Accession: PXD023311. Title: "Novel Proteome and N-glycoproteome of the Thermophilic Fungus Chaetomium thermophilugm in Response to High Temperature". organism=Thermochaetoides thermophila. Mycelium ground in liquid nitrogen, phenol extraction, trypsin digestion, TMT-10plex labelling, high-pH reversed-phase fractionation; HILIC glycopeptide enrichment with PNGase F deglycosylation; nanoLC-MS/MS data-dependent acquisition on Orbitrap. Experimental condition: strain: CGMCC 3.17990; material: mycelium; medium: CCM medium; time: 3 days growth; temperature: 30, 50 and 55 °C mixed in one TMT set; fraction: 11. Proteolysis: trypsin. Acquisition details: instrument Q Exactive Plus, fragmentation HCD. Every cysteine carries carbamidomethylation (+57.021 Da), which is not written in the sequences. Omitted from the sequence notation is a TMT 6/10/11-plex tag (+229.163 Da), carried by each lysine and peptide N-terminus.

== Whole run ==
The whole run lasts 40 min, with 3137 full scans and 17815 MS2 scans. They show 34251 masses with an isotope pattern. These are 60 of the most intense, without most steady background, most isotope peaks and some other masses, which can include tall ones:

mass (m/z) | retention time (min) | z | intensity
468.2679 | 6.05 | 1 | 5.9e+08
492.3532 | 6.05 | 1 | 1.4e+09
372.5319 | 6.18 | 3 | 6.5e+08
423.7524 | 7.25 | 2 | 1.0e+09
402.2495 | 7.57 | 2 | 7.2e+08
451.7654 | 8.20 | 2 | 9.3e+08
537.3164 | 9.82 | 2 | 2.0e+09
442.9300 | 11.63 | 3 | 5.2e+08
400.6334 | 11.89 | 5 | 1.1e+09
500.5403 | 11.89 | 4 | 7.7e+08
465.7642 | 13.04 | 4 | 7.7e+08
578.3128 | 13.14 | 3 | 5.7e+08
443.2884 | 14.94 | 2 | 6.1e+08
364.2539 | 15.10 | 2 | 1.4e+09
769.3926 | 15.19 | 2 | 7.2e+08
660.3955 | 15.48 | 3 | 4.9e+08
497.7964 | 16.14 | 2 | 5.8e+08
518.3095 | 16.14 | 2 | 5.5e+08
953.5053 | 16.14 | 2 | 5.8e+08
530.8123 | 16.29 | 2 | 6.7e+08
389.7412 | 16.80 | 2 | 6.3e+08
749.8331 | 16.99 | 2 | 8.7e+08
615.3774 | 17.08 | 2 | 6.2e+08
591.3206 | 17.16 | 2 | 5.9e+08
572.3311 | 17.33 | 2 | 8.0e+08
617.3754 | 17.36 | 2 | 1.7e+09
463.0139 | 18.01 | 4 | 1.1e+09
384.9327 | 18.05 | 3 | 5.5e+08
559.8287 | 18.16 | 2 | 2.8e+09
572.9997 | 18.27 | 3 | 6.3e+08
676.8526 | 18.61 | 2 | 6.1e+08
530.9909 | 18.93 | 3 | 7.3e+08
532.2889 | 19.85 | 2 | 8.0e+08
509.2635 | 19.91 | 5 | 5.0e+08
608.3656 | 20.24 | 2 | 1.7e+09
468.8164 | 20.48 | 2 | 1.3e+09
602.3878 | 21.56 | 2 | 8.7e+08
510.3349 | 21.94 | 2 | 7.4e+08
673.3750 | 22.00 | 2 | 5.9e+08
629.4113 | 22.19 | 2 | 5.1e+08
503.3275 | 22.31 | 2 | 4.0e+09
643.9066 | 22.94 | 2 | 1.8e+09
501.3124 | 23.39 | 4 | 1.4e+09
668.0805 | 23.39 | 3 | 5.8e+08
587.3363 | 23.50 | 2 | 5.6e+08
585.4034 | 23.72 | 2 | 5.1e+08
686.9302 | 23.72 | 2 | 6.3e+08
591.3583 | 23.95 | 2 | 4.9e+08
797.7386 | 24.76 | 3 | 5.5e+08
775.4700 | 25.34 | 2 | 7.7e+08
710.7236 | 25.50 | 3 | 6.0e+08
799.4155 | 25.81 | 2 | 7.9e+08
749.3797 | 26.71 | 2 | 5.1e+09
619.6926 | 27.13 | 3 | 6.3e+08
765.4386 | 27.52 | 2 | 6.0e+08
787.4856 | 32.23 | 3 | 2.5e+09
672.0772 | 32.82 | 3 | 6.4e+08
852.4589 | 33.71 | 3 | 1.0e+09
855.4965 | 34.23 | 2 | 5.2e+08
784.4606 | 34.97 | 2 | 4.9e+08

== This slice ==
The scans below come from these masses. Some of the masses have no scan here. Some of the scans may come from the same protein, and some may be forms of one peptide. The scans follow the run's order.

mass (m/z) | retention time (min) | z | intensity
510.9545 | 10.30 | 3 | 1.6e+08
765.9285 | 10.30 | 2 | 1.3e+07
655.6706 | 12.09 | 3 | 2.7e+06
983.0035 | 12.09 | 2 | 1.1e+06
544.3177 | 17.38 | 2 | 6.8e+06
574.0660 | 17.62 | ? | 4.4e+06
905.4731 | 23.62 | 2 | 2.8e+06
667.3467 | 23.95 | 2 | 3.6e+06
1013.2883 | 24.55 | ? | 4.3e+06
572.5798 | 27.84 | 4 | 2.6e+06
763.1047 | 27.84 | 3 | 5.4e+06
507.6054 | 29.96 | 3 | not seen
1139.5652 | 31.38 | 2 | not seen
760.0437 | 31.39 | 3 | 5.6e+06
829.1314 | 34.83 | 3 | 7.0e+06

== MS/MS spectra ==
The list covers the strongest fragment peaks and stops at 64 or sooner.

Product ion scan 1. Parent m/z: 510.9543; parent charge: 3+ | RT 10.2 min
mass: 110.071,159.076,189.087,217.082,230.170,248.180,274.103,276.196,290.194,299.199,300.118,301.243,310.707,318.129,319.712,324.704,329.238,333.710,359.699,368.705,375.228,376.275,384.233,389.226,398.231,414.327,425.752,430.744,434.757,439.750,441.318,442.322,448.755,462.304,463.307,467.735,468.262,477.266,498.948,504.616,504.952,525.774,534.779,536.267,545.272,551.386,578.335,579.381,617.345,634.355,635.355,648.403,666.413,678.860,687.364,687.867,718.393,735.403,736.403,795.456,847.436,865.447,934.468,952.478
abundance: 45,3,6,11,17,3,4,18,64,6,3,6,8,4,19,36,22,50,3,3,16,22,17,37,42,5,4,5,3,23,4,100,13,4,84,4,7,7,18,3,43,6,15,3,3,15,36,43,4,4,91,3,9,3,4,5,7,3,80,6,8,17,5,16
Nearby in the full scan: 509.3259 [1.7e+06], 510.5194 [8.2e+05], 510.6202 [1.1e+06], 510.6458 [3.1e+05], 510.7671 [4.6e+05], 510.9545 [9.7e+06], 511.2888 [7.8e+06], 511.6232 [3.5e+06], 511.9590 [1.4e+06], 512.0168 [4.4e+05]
Peptide call: VLHSETGDSK, probability 0.99
Assignments:
- imm H, 110.071
- TG internal, 159.076
- SE-CO internal, 189.087
- SE internal, 217.082
- tag ion, 230.170
- TGD internal, 274.103
- b3^2, 290.194
- SET-H2O internal, 300.118
- a1, 301.243
- SET internal, 318.129
- b4-H2O^2, 324.704
- b1, 329.238
- b4^2, 333.710
- y5-H2O^2, 359.699
- y5^2, 368.705
- y1, 376.275
- b5-H2O^2, 389.226
- b5^2, 398.231
- a2, 414.327
- b6-H2O^2, 439.750
- b2, 442.322
- b6^2, 448.755
- y2, 463.307
- y7-H2O^2, 467.735
- b7-H2O^2, 468.262
- b7^2, 477.266
- precursor-H2O^3, 504.952
- b8-H2O^2, 525.774
- b8^2, 534.779
- y8-H2O^2, 536.267
- y8^2, 545.272
- a3, 551.386
- y3, 578.335
- b3, 579.381
- y4-H2O, 617.345
- y4, 635.355
- b4-H2O, 648.403
- b4, 666.413
- y5-H2O, 718.393
- y5, 736.403
- b5, 795.456
- y6-H2O, 847.436
- y6, 865.447
- y7-H2O, 934.468
- y7, 952.478

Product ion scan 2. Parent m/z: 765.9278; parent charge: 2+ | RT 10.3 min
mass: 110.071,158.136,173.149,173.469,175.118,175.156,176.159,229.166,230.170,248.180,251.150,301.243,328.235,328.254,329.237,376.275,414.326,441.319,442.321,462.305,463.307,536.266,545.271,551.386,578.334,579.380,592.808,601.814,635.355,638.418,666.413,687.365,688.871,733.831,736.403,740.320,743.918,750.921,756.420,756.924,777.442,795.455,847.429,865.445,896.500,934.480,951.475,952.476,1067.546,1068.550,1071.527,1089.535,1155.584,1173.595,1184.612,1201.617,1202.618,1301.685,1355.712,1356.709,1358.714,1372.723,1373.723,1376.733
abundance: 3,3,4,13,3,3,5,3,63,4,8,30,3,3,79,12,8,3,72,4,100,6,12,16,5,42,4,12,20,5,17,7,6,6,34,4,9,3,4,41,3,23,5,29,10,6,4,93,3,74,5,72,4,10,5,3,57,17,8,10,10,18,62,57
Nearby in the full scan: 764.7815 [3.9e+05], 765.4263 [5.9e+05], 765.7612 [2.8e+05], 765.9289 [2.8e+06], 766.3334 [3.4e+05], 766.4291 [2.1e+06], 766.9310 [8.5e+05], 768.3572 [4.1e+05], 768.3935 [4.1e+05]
The same neutral mass as scan 1, at another charge and at about the same time. Recurring here: scan 1's y1, y2, y3, y4, y5, y6, y7 and y8^2.
Peptide call: VLHSETGDSK, probability 0.99
Assignments:
- imm H, 110.071
- tag ion, 230.170
- LH internal, 251.150
- a1, 301.243
- b1, 329.237
- y1, 376.275
- a2, 414.326
- b2, 442.321
- y2, 463.307
- y8-H2O^2, 536.266
- y8^2, 545.271
- a3, 551.386
- y3, 578.334
- b3, 579.380
- y9-H2O^2, 592.808
- y9^2, 601.814
- y4, 635.355
- a4, 638.418
- b4, 666.413
- y5, 736.403
- precursor-H2O^2, 756.924
- b5-H2O, 777.442
- b5, 795.455
- y6-H2O, 847.429
- y6, 865.445
- b6, 896.500
- y7, 952.476
- b8, 1068.550
- y8-H2O, 1071.527
- y8, 1089.535
- b9, 1155.584
- y9-H2O, 1184.612
- y9, 1202.618

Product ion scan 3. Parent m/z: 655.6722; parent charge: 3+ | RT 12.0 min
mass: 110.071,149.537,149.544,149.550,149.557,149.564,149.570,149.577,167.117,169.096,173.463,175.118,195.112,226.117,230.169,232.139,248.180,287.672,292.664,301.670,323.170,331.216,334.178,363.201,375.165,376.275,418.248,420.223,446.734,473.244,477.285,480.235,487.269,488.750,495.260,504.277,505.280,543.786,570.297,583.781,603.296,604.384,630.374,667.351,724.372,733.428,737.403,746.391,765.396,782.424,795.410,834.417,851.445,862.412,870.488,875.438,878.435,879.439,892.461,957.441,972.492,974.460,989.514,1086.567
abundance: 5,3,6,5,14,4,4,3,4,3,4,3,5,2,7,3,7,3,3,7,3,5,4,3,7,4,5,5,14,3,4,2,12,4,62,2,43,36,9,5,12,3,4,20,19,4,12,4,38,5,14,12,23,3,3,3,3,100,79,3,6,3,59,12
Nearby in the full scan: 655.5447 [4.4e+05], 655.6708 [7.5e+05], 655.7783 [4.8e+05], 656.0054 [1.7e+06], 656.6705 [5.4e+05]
Peptide call: TSSPYNPPPAGPPPSNR, probability 0.99
Assignments:
- PP-CO internal, 167.117
- PA internal, 169.096
- y1, 175.118
- PP internal, 195.112
- PAG internal, 226.117
- tag ion, 230.169
- PPAG internal, 323.170
- b1, 331.216
- y6^2, 334.178
- PPPA internal, 363.201
- PYN internal, 375.165
- b2, 418.248
- PPPAG internal, 420.223
- y9^2, 446.734
- y4, 473.244
- a3, 477.285
- b3-H2O, 487.269
- y10^2, 495.260
- b3, 505.280
- y11^2, 543.786
- y5, 570.297
- y6, 667.351
- y7, 724.372
- a5, 737.403
- b5, 765.396
- y8, 795.410
- a6, 851.445
- b6-NH3, 862.412
- y9-NH3, 875.438
- b6, 879.439
- y9, 892.461
- y10-NH3, 972.492
- y10, 989.514
- y11, 1086.567

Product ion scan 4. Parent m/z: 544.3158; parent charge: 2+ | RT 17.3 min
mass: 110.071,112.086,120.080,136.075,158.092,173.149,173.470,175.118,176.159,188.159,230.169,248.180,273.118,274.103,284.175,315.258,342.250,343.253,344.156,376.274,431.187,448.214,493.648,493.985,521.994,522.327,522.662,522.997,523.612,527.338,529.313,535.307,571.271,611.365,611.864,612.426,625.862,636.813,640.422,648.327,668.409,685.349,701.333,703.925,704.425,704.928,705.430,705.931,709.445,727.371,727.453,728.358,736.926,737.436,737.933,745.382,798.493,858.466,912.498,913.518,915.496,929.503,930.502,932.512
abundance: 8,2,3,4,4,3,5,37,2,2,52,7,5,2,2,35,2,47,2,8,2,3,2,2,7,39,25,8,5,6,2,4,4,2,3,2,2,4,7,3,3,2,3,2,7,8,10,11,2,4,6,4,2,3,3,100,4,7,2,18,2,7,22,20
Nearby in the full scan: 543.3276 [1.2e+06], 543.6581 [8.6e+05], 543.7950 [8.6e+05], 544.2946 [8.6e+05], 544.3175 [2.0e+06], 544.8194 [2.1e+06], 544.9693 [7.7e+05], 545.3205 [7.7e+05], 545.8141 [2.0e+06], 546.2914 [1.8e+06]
Peptide call: IPSISADR, probability 0.99
Assignments:
- imm R-NH3, 112.086
- y1-NH3, 158.092
- y1, 175.118
- tag ion, 230.169
- y2-NH3, 273.118
- SAD internal, 274.103
- a1, 315.258
- b1, 343.253
- y3-NH3, 344.156
- y4-NH3, 431.187
- y4, 448.214
- b3, 527.338
- precursor-H2O^2, 535.307
- PSISAD internal, 571.271
- a4, 612.426
- b4, 640.422
- y6, 648.327
- b5-H2O, 709.445
- y7-H2O, 727.371
- b5, 727.453
- y7-NH3, 728.358
- y7, 745.382
- b6, 798.493
- b7, 913.518

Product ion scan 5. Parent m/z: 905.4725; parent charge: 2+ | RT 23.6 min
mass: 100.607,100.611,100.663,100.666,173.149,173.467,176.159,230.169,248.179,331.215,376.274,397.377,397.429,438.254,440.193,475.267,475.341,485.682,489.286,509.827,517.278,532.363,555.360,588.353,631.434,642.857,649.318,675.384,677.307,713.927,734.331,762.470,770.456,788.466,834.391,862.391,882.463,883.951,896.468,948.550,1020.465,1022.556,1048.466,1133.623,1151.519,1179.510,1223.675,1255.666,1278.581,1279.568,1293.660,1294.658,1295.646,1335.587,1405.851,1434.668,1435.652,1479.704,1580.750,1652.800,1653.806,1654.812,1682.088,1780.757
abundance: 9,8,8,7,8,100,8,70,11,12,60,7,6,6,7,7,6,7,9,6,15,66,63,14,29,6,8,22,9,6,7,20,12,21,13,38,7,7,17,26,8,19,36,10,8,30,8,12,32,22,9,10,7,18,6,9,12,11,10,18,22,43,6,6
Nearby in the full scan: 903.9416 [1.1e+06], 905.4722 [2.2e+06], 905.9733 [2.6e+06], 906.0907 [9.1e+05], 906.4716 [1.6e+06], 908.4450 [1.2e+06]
Peptide call: TGECGQWMVGVK, probability 0.99
Assignments:
- tag ion, 230.169
- b1, 331.215
- y1, 376.274
- y2, 475.341
- a3, 489.286
- b3, 517.278
- y3, 532.363
- y4, 631.434
- a4, 649.318
- b4, 677.307
- b5, 734.331
- y5, 762.470
- a6, 834.391
- b6, 862.391
- precursor-H2O^2, 896.468
- y6, 948.550
- b7, 1048.466
- y8, 1133.623
- a8, 1151.519
- b8, 1179.510
- b9, 1278.581
- y9, 1293.660
- y9 M+1, 1294.658
- b10, 1335.587
- b11, 1434.668
- y11, 1479.704
Looks chimeric with: SASLSLPPGTDPAVIR [z=2] - b3 475.267, y5 555.360, b4 588.353, b5 675.384, b6 788.466, y10 1022.556, b11 1255.666

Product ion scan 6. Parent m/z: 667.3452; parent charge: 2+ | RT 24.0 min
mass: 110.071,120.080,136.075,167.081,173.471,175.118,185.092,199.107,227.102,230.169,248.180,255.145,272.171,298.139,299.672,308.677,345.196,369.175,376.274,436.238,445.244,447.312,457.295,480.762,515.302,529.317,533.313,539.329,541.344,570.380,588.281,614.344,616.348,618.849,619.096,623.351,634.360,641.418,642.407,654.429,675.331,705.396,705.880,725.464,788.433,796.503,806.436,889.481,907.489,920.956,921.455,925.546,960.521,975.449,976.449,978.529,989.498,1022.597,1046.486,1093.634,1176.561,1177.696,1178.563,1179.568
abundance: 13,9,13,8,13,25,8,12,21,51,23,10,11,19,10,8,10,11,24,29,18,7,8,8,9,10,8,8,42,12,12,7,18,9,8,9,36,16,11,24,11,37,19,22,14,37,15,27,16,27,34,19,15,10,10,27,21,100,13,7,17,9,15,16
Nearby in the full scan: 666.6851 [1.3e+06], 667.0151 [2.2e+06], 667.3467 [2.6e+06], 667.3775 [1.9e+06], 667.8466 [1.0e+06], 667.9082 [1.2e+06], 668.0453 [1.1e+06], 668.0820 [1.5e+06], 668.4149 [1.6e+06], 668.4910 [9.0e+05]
Peptide call: DGLCWGGALR, probability 0.90
Assignments:
- y1, 175.118
- tag ion, 230.169
- b1, 345.196
- b3, 515.302
- b4, 675.331
- b7, 975.449
- b7 M+1, 976.449
- y9, 989.498
- b8, 1046.486
Looks chimeric with: TTTTATTAPEAALGVLPR [z=3] - y2 272.171, b3 533.313, y5 541.344, b4 634.360, y6 654.429, b5 705.396, y7 725.464, y8 796.503, b7 907.489, y9 925.546, b8 978.529, y10 1022.597, y11 1093.634

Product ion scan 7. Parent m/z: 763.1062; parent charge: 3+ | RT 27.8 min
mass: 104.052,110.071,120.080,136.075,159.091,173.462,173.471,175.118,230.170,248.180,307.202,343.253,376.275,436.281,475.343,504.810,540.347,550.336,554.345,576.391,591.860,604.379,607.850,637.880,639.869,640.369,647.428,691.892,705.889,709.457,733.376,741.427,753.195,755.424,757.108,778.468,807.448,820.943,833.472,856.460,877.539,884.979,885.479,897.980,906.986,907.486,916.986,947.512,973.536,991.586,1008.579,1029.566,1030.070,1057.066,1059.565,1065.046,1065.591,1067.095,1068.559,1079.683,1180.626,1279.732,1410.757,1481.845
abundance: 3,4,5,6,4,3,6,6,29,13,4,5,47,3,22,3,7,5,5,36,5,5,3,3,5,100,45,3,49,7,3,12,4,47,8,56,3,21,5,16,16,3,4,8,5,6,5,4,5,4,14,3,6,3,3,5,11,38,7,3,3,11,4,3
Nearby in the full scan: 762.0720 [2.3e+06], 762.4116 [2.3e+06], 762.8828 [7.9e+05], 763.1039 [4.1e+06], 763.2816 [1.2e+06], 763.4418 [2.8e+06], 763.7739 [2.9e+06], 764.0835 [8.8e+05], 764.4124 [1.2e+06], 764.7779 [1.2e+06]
Peptide call: LNRLPAGGVGDMVMATVK, probability 0.99
Assignments:
- imm M, 104.052
- tag ion, 230.170
- b3^2, 307.202
- b1, 343.253
- y1, 376.275
- y2, 475.343
- b8^2, 504.810
- b9^2, 554.345
- y3, 576.391
- b11^2, 640.369
- y4, 647.428
- b12^2, 705.889
- b4-NH3, 709.457
- b13^2, 755.424
- precursor-H2O^3, 757.108
- y5, 778.468
- b14^2, 820.943
- b15^2, 856.460
- y6, 877.539
- b16-H2O^2, 897.980
- b16^2, 906.986
- b16^2 M+1, 907.486
- b17-H2O^2, 947.512
- b8-NH3, 991.586
- y7, 1008.579
- y9, 1180.626
- b11, 1279.732

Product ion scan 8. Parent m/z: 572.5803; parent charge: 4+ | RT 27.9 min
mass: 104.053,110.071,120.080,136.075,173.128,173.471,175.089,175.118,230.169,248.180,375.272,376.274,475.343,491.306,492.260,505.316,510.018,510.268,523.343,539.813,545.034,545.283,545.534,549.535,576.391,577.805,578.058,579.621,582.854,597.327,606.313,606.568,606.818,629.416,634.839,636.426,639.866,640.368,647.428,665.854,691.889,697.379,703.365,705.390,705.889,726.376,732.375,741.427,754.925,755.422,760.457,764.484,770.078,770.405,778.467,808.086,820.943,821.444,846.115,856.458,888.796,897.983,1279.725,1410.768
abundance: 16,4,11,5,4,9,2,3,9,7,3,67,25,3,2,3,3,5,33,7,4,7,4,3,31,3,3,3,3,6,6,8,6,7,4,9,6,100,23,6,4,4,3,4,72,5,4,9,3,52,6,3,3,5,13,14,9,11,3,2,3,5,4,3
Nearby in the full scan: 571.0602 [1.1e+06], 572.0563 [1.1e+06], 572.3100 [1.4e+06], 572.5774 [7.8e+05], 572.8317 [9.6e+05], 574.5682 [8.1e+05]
Same neutral mass as scan 7, at another charge and at about the same time. Shared peaks include that scan's b13^2, b14^2, b15^2, y1, y2, y3, y4 and y5.
Peptide call: LNRLPAGGVGDMVMATVK, probability 0.99
Assignments:
- imm M, 104.053
- tag ion, 230.169
- y1, 376.274
- y2, 475.343
- y3, 576.391
- b10^2, 582.854
- y4-H2O, 629.416
- b11^2, 640.368
- y4, 647.428
- b12^2, 705.889
- b13^2, 755.422
- y5-H2O, 760.457
- y5, 778.467
- b14^2, 820.943
- b14^2 M+1, 821.444
- b15^2, 856.458
- b16-H2O^2, 897.983
- b11, 1279.725
- b12, 1410.768

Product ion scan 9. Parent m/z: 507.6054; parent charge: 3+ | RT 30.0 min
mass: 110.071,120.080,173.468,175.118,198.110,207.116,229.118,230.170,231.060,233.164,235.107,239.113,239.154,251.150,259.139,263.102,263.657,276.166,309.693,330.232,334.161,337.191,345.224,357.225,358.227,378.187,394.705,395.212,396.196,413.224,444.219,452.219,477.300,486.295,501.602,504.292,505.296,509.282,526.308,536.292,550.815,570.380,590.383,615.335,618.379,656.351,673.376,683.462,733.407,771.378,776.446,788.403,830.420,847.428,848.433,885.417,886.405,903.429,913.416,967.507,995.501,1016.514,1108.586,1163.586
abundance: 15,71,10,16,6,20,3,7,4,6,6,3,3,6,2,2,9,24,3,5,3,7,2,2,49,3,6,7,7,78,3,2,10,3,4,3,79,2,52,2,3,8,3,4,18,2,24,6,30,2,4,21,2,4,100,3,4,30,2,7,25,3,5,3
Peptide call: QFLDDFLHTR, probability 0.99
Assignments:
- imm H, 110.071
- imm F, 120.080
- y1, 175.118
- y3-H2O^2, 198.110
- y3^2, 207.116
- LD internal, 229.118
- tag ion, 230.170
- DD internal, 231.060
- DF-CO internal, 235.107
- HT internal, 239.113
- LH internal, 251.150
- y2-NH3, 259.139
- DF internal, 263.102
- y4^2, 263.657
- y2, 276.166
- a1, 330.232
- y5^2, 337.191
- b1, 358.227
- y6^2, 394.705
- y3-H2O, 395.212
- y3-NH3, 396.196
- y3, 413.224
- y7^2, 452.219
- a2, 477.300
- precursor-H2O^3, 501.602
- b2, 505.296
- y4-NH3, 509.282
- y4, 526.308
- a3, 590.383
- b3, 618.379
- y5-NH3, 656.351
- y5, 673.376
- b4, 733.407
- y6-NH3, 771.378
- y6, 788.403
- b5-H2O, 830.420
- b5, 848.433
- y7-H2O, 885.417
- y7-NH3, 886.405
- y7, 903.429
- a6, 967.507
- b6, 995.501
- y8, 1016.514
- b7, 1108.586
- y9, 1163.586

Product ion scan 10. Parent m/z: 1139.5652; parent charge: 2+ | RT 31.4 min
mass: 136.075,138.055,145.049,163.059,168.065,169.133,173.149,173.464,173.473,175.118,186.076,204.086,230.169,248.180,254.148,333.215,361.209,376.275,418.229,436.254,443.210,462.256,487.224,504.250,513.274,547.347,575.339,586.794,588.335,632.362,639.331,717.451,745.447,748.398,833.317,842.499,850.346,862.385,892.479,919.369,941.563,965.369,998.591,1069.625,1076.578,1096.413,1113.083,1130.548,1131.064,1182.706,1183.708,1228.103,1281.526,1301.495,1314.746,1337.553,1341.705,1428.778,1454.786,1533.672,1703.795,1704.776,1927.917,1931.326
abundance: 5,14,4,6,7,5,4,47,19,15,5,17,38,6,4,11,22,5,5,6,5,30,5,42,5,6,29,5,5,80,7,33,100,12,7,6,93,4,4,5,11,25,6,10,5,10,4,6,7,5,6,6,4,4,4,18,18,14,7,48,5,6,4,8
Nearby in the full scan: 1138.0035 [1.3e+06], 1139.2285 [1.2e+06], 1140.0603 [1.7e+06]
Peptide call: MTLGLPVGAIMN(+0.98)CADNSGAR, probability 0.99
Assignments:
- y1, 175.118
- tag ion, 230.169
- PVG internal, 254.148
- a1, 333.215
- b1, 361.209
- b2, 462.256
- y5-NH3, 487.224
- y5, 504.250
- a3, 547.347
- b3, 575.339
- b4, 632.362
- a5, 717.451
- b5, 745.447
- y8-NH3, 833.317
- b6, 842.499
- y8, 850.346
- b7, 941.563
- y9, 965.369
- b8, 998.591
- b9, 1069.625
- y10, 1096.413
- precursor-H2O^2, 1130.548
- b10, 1182.706
- b10 M+1, 1183.708
- y13, 1337.553
- b12, 1428.778
- y15, 1533.672

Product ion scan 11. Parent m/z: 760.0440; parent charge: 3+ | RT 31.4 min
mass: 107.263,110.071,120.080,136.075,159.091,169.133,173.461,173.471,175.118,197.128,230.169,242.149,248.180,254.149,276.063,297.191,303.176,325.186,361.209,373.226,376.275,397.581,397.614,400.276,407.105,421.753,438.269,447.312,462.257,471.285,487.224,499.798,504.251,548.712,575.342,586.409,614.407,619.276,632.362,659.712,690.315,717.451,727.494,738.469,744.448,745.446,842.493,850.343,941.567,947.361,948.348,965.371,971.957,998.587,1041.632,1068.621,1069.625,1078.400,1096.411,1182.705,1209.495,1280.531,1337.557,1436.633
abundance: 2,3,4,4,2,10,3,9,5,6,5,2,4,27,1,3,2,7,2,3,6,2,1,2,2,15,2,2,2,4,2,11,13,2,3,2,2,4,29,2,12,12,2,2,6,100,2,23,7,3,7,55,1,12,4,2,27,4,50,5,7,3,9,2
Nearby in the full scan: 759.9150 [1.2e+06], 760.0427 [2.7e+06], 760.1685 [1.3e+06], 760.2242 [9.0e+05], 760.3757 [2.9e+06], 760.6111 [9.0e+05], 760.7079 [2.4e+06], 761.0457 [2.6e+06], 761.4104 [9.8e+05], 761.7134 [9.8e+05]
The same neutral mass as scan 10, at another charge and at about the same time. Recurring here: scan 10's b9, b10, y1, y5, y8, y9, y10 and y13.
Peptide call: MTLGLPVGAIMN(+0.98)CADNSGAR, probability 0.99
Assignments:
- PV-CO internal, 169.133
- y1, 175.118
- PV internal, 197.128
- tag ion, 230.169
- GAI internal, 242.149
- PVG internal, 254.149
- N(+0.98)C internal, 276.063
- y3, 303.176
- PVGA internal, 325.186
- b1, 361.209
- MN(+0.98)C internal, 407.105
- PVGAI internal, 438.269
- b2, 462.257
- y5-NH3, 487.224
- y5, 504.251
- y10^2, 548.712
- b3, 575.342
- y6, 619.276
- b4, 632.362
- y7, 690.315
- a5, 717.451
- b5, 745.446
- b6, 842.493
- y8, 850.343
- b7, 941.567
- y9-H2O, 947.361
- y9-NH3, 948.348
- y9, 965.371
- b8, 998.587
- a9, 1041.632
- b9, 1069.625
- y10-H2O, 1078.400
- y10, 1096.411
- b10, 1182.705
- y11, 1209.495
- y12, 1280.531
- y13, 1337.557
- y14, 1436.633

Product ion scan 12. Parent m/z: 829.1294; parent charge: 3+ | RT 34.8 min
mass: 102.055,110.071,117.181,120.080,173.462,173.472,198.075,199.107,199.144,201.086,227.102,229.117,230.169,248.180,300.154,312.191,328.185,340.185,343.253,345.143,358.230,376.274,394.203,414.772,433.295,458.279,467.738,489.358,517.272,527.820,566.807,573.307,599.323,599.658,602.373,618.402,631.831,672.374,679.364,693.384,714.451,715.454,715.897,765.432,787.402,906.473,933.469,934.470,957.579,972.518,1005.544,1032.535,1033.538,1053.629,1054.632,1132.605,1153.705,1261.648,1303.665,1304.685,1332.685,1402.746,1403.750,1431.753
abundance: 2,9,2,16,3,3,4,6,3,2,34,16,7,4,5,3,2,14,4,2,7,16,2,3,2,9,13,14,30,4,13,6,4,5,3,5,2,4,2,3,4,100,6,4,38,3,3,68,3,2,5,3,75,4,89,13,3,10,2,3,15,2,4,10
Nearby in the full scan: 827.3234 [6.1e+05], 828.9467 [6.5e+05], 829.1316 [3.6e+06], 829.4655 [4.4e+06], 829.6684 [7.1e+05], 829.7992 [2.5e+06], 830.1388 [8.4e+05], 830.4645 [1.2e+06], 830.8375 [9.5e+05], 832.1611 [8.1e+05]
Peptide call: LN(+0.98)DVDFVVEAVPEIPELK, probability 0.99
Assignments:
- imm E, 102.055
- imm F, 120.080
- PE-CO internal, 199.107
- VV internal, 199.144
- EA internal, 201.086
- PE internal, 227.102
- VE internal, 229.117
- tag ion, 230.169
- VEA internal, 300.154
- VVE internal, 328.185
- PEI internal, 340.185
- b1, 343.253
- y4^2, 358.230
- y1, 376.274
- y5^2, 414.772
- b2, 458.279
- y2, 489.358
- y7^2, 527.820
- b3, 573.307
- y3, 618.402
- b4, 672.374
- PEIPEL internal, 679.364
- y4, 715.454
- b5, 787.402
- a6, 906.473
- b6, 934.470
- y6, 957.579
- y16-H2O^2, 1005.544
- b7, 1033.538
- y7, 1054.632
- b8, 1132.605
- y8, 1153.705
- b9, 1261.648
- a10, 1304.685
- b10, 1332.685
- a11, 1403.750
- b11, 1431.753

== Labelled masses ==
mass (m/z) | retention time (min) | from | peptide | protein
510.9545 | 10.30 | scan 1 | VLHSETGDSK | 3-hydroxybutyryl-CoA dehydrogenase-like protein (G0S824)
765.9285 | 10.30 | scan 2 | VLHSETGDSK | 3-hydroxybutyryl-CoA dehydrogenase-like protein (G0S824)
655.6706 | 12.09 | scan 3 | TSSPYNPPPAGPPPSNR | Protein transport protein SEC31 (G0RZE3)
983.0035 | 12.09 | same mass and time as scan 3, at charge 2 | TSSPYNPPPAGPPPSNR | Protein transport protein SEC31 (G0RZE3)
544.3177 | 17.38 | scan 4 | IPSISADR | 3-hydroxybutyryl-CoA dehydrogenase-like protein (G0S824)
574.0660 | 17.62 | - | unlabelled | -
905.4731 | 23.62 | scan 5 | TGECGQWMVGVK | Protein transport protein SEC31 (G0RZE3)
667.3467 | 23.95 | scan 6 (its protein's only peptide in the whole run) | DGLCWGGALR | MIOS-like alpha-solenoid domain-containing protein (G0S5Z2) (rests on one peptide)
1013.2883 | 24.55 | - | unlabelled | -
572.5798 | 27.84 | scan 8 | LNRLPAGGVGDMVMATVK | 60S ribosomal protein l23-like protein (G0SI44)
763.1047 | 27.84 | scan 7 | LNRLPAGGVGDMVMATVK | 60S ribosomal protein l23-like protein (G0SI44)
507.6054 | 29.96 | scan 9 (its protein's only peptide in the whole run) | QFLDDFLHTR | Delta(24)-sterol reductase (G0S8W5) (rests on one peptide)
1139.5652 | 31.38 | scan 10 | MTLGLPVGAIMN(+0.98)CADNSGAR | 60S ribosomal protein l23-like protein (G0SI44)
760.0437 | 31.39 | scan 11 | MTLGLPVGAIMN(+0.98)CADNSGAR | 60S ribosomal protein l23-like protein (G0SI44)
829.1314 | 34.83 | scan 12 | LN(+0.98)DVDFVVEAVPEIPELK | 3-hydroxybutyryl-CoA dehydrogenase-like protein (G0S824)

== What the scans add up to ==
- Scans 1, 2, 4 and 12: 3 peptides of 3-hydroxybutyryl-CoA dehydrogenase-like protein (CTHT_0029120, G0S824, Chaetomium thermophilum). These scans cover residues 107-124, 212-219 and 281-290 of its 318 residues.
- Scans 3 and 5: 2 peptides of Protein transport protein SEC31 (CTHT_0002660, G0RZE3, Chaetomium thermophilum). These scans cover residues 1020-1036 and 1214-1225 of its 1235 residues.
- Scans 7, 8, 10 and 11: 2 peptides of 60S ribosomal protein l23-like protein (CTHT_0074440, G0SI44, Chaetomium thermophilum). These scans cover residues 15-34 and 48-65 of its 139 residues.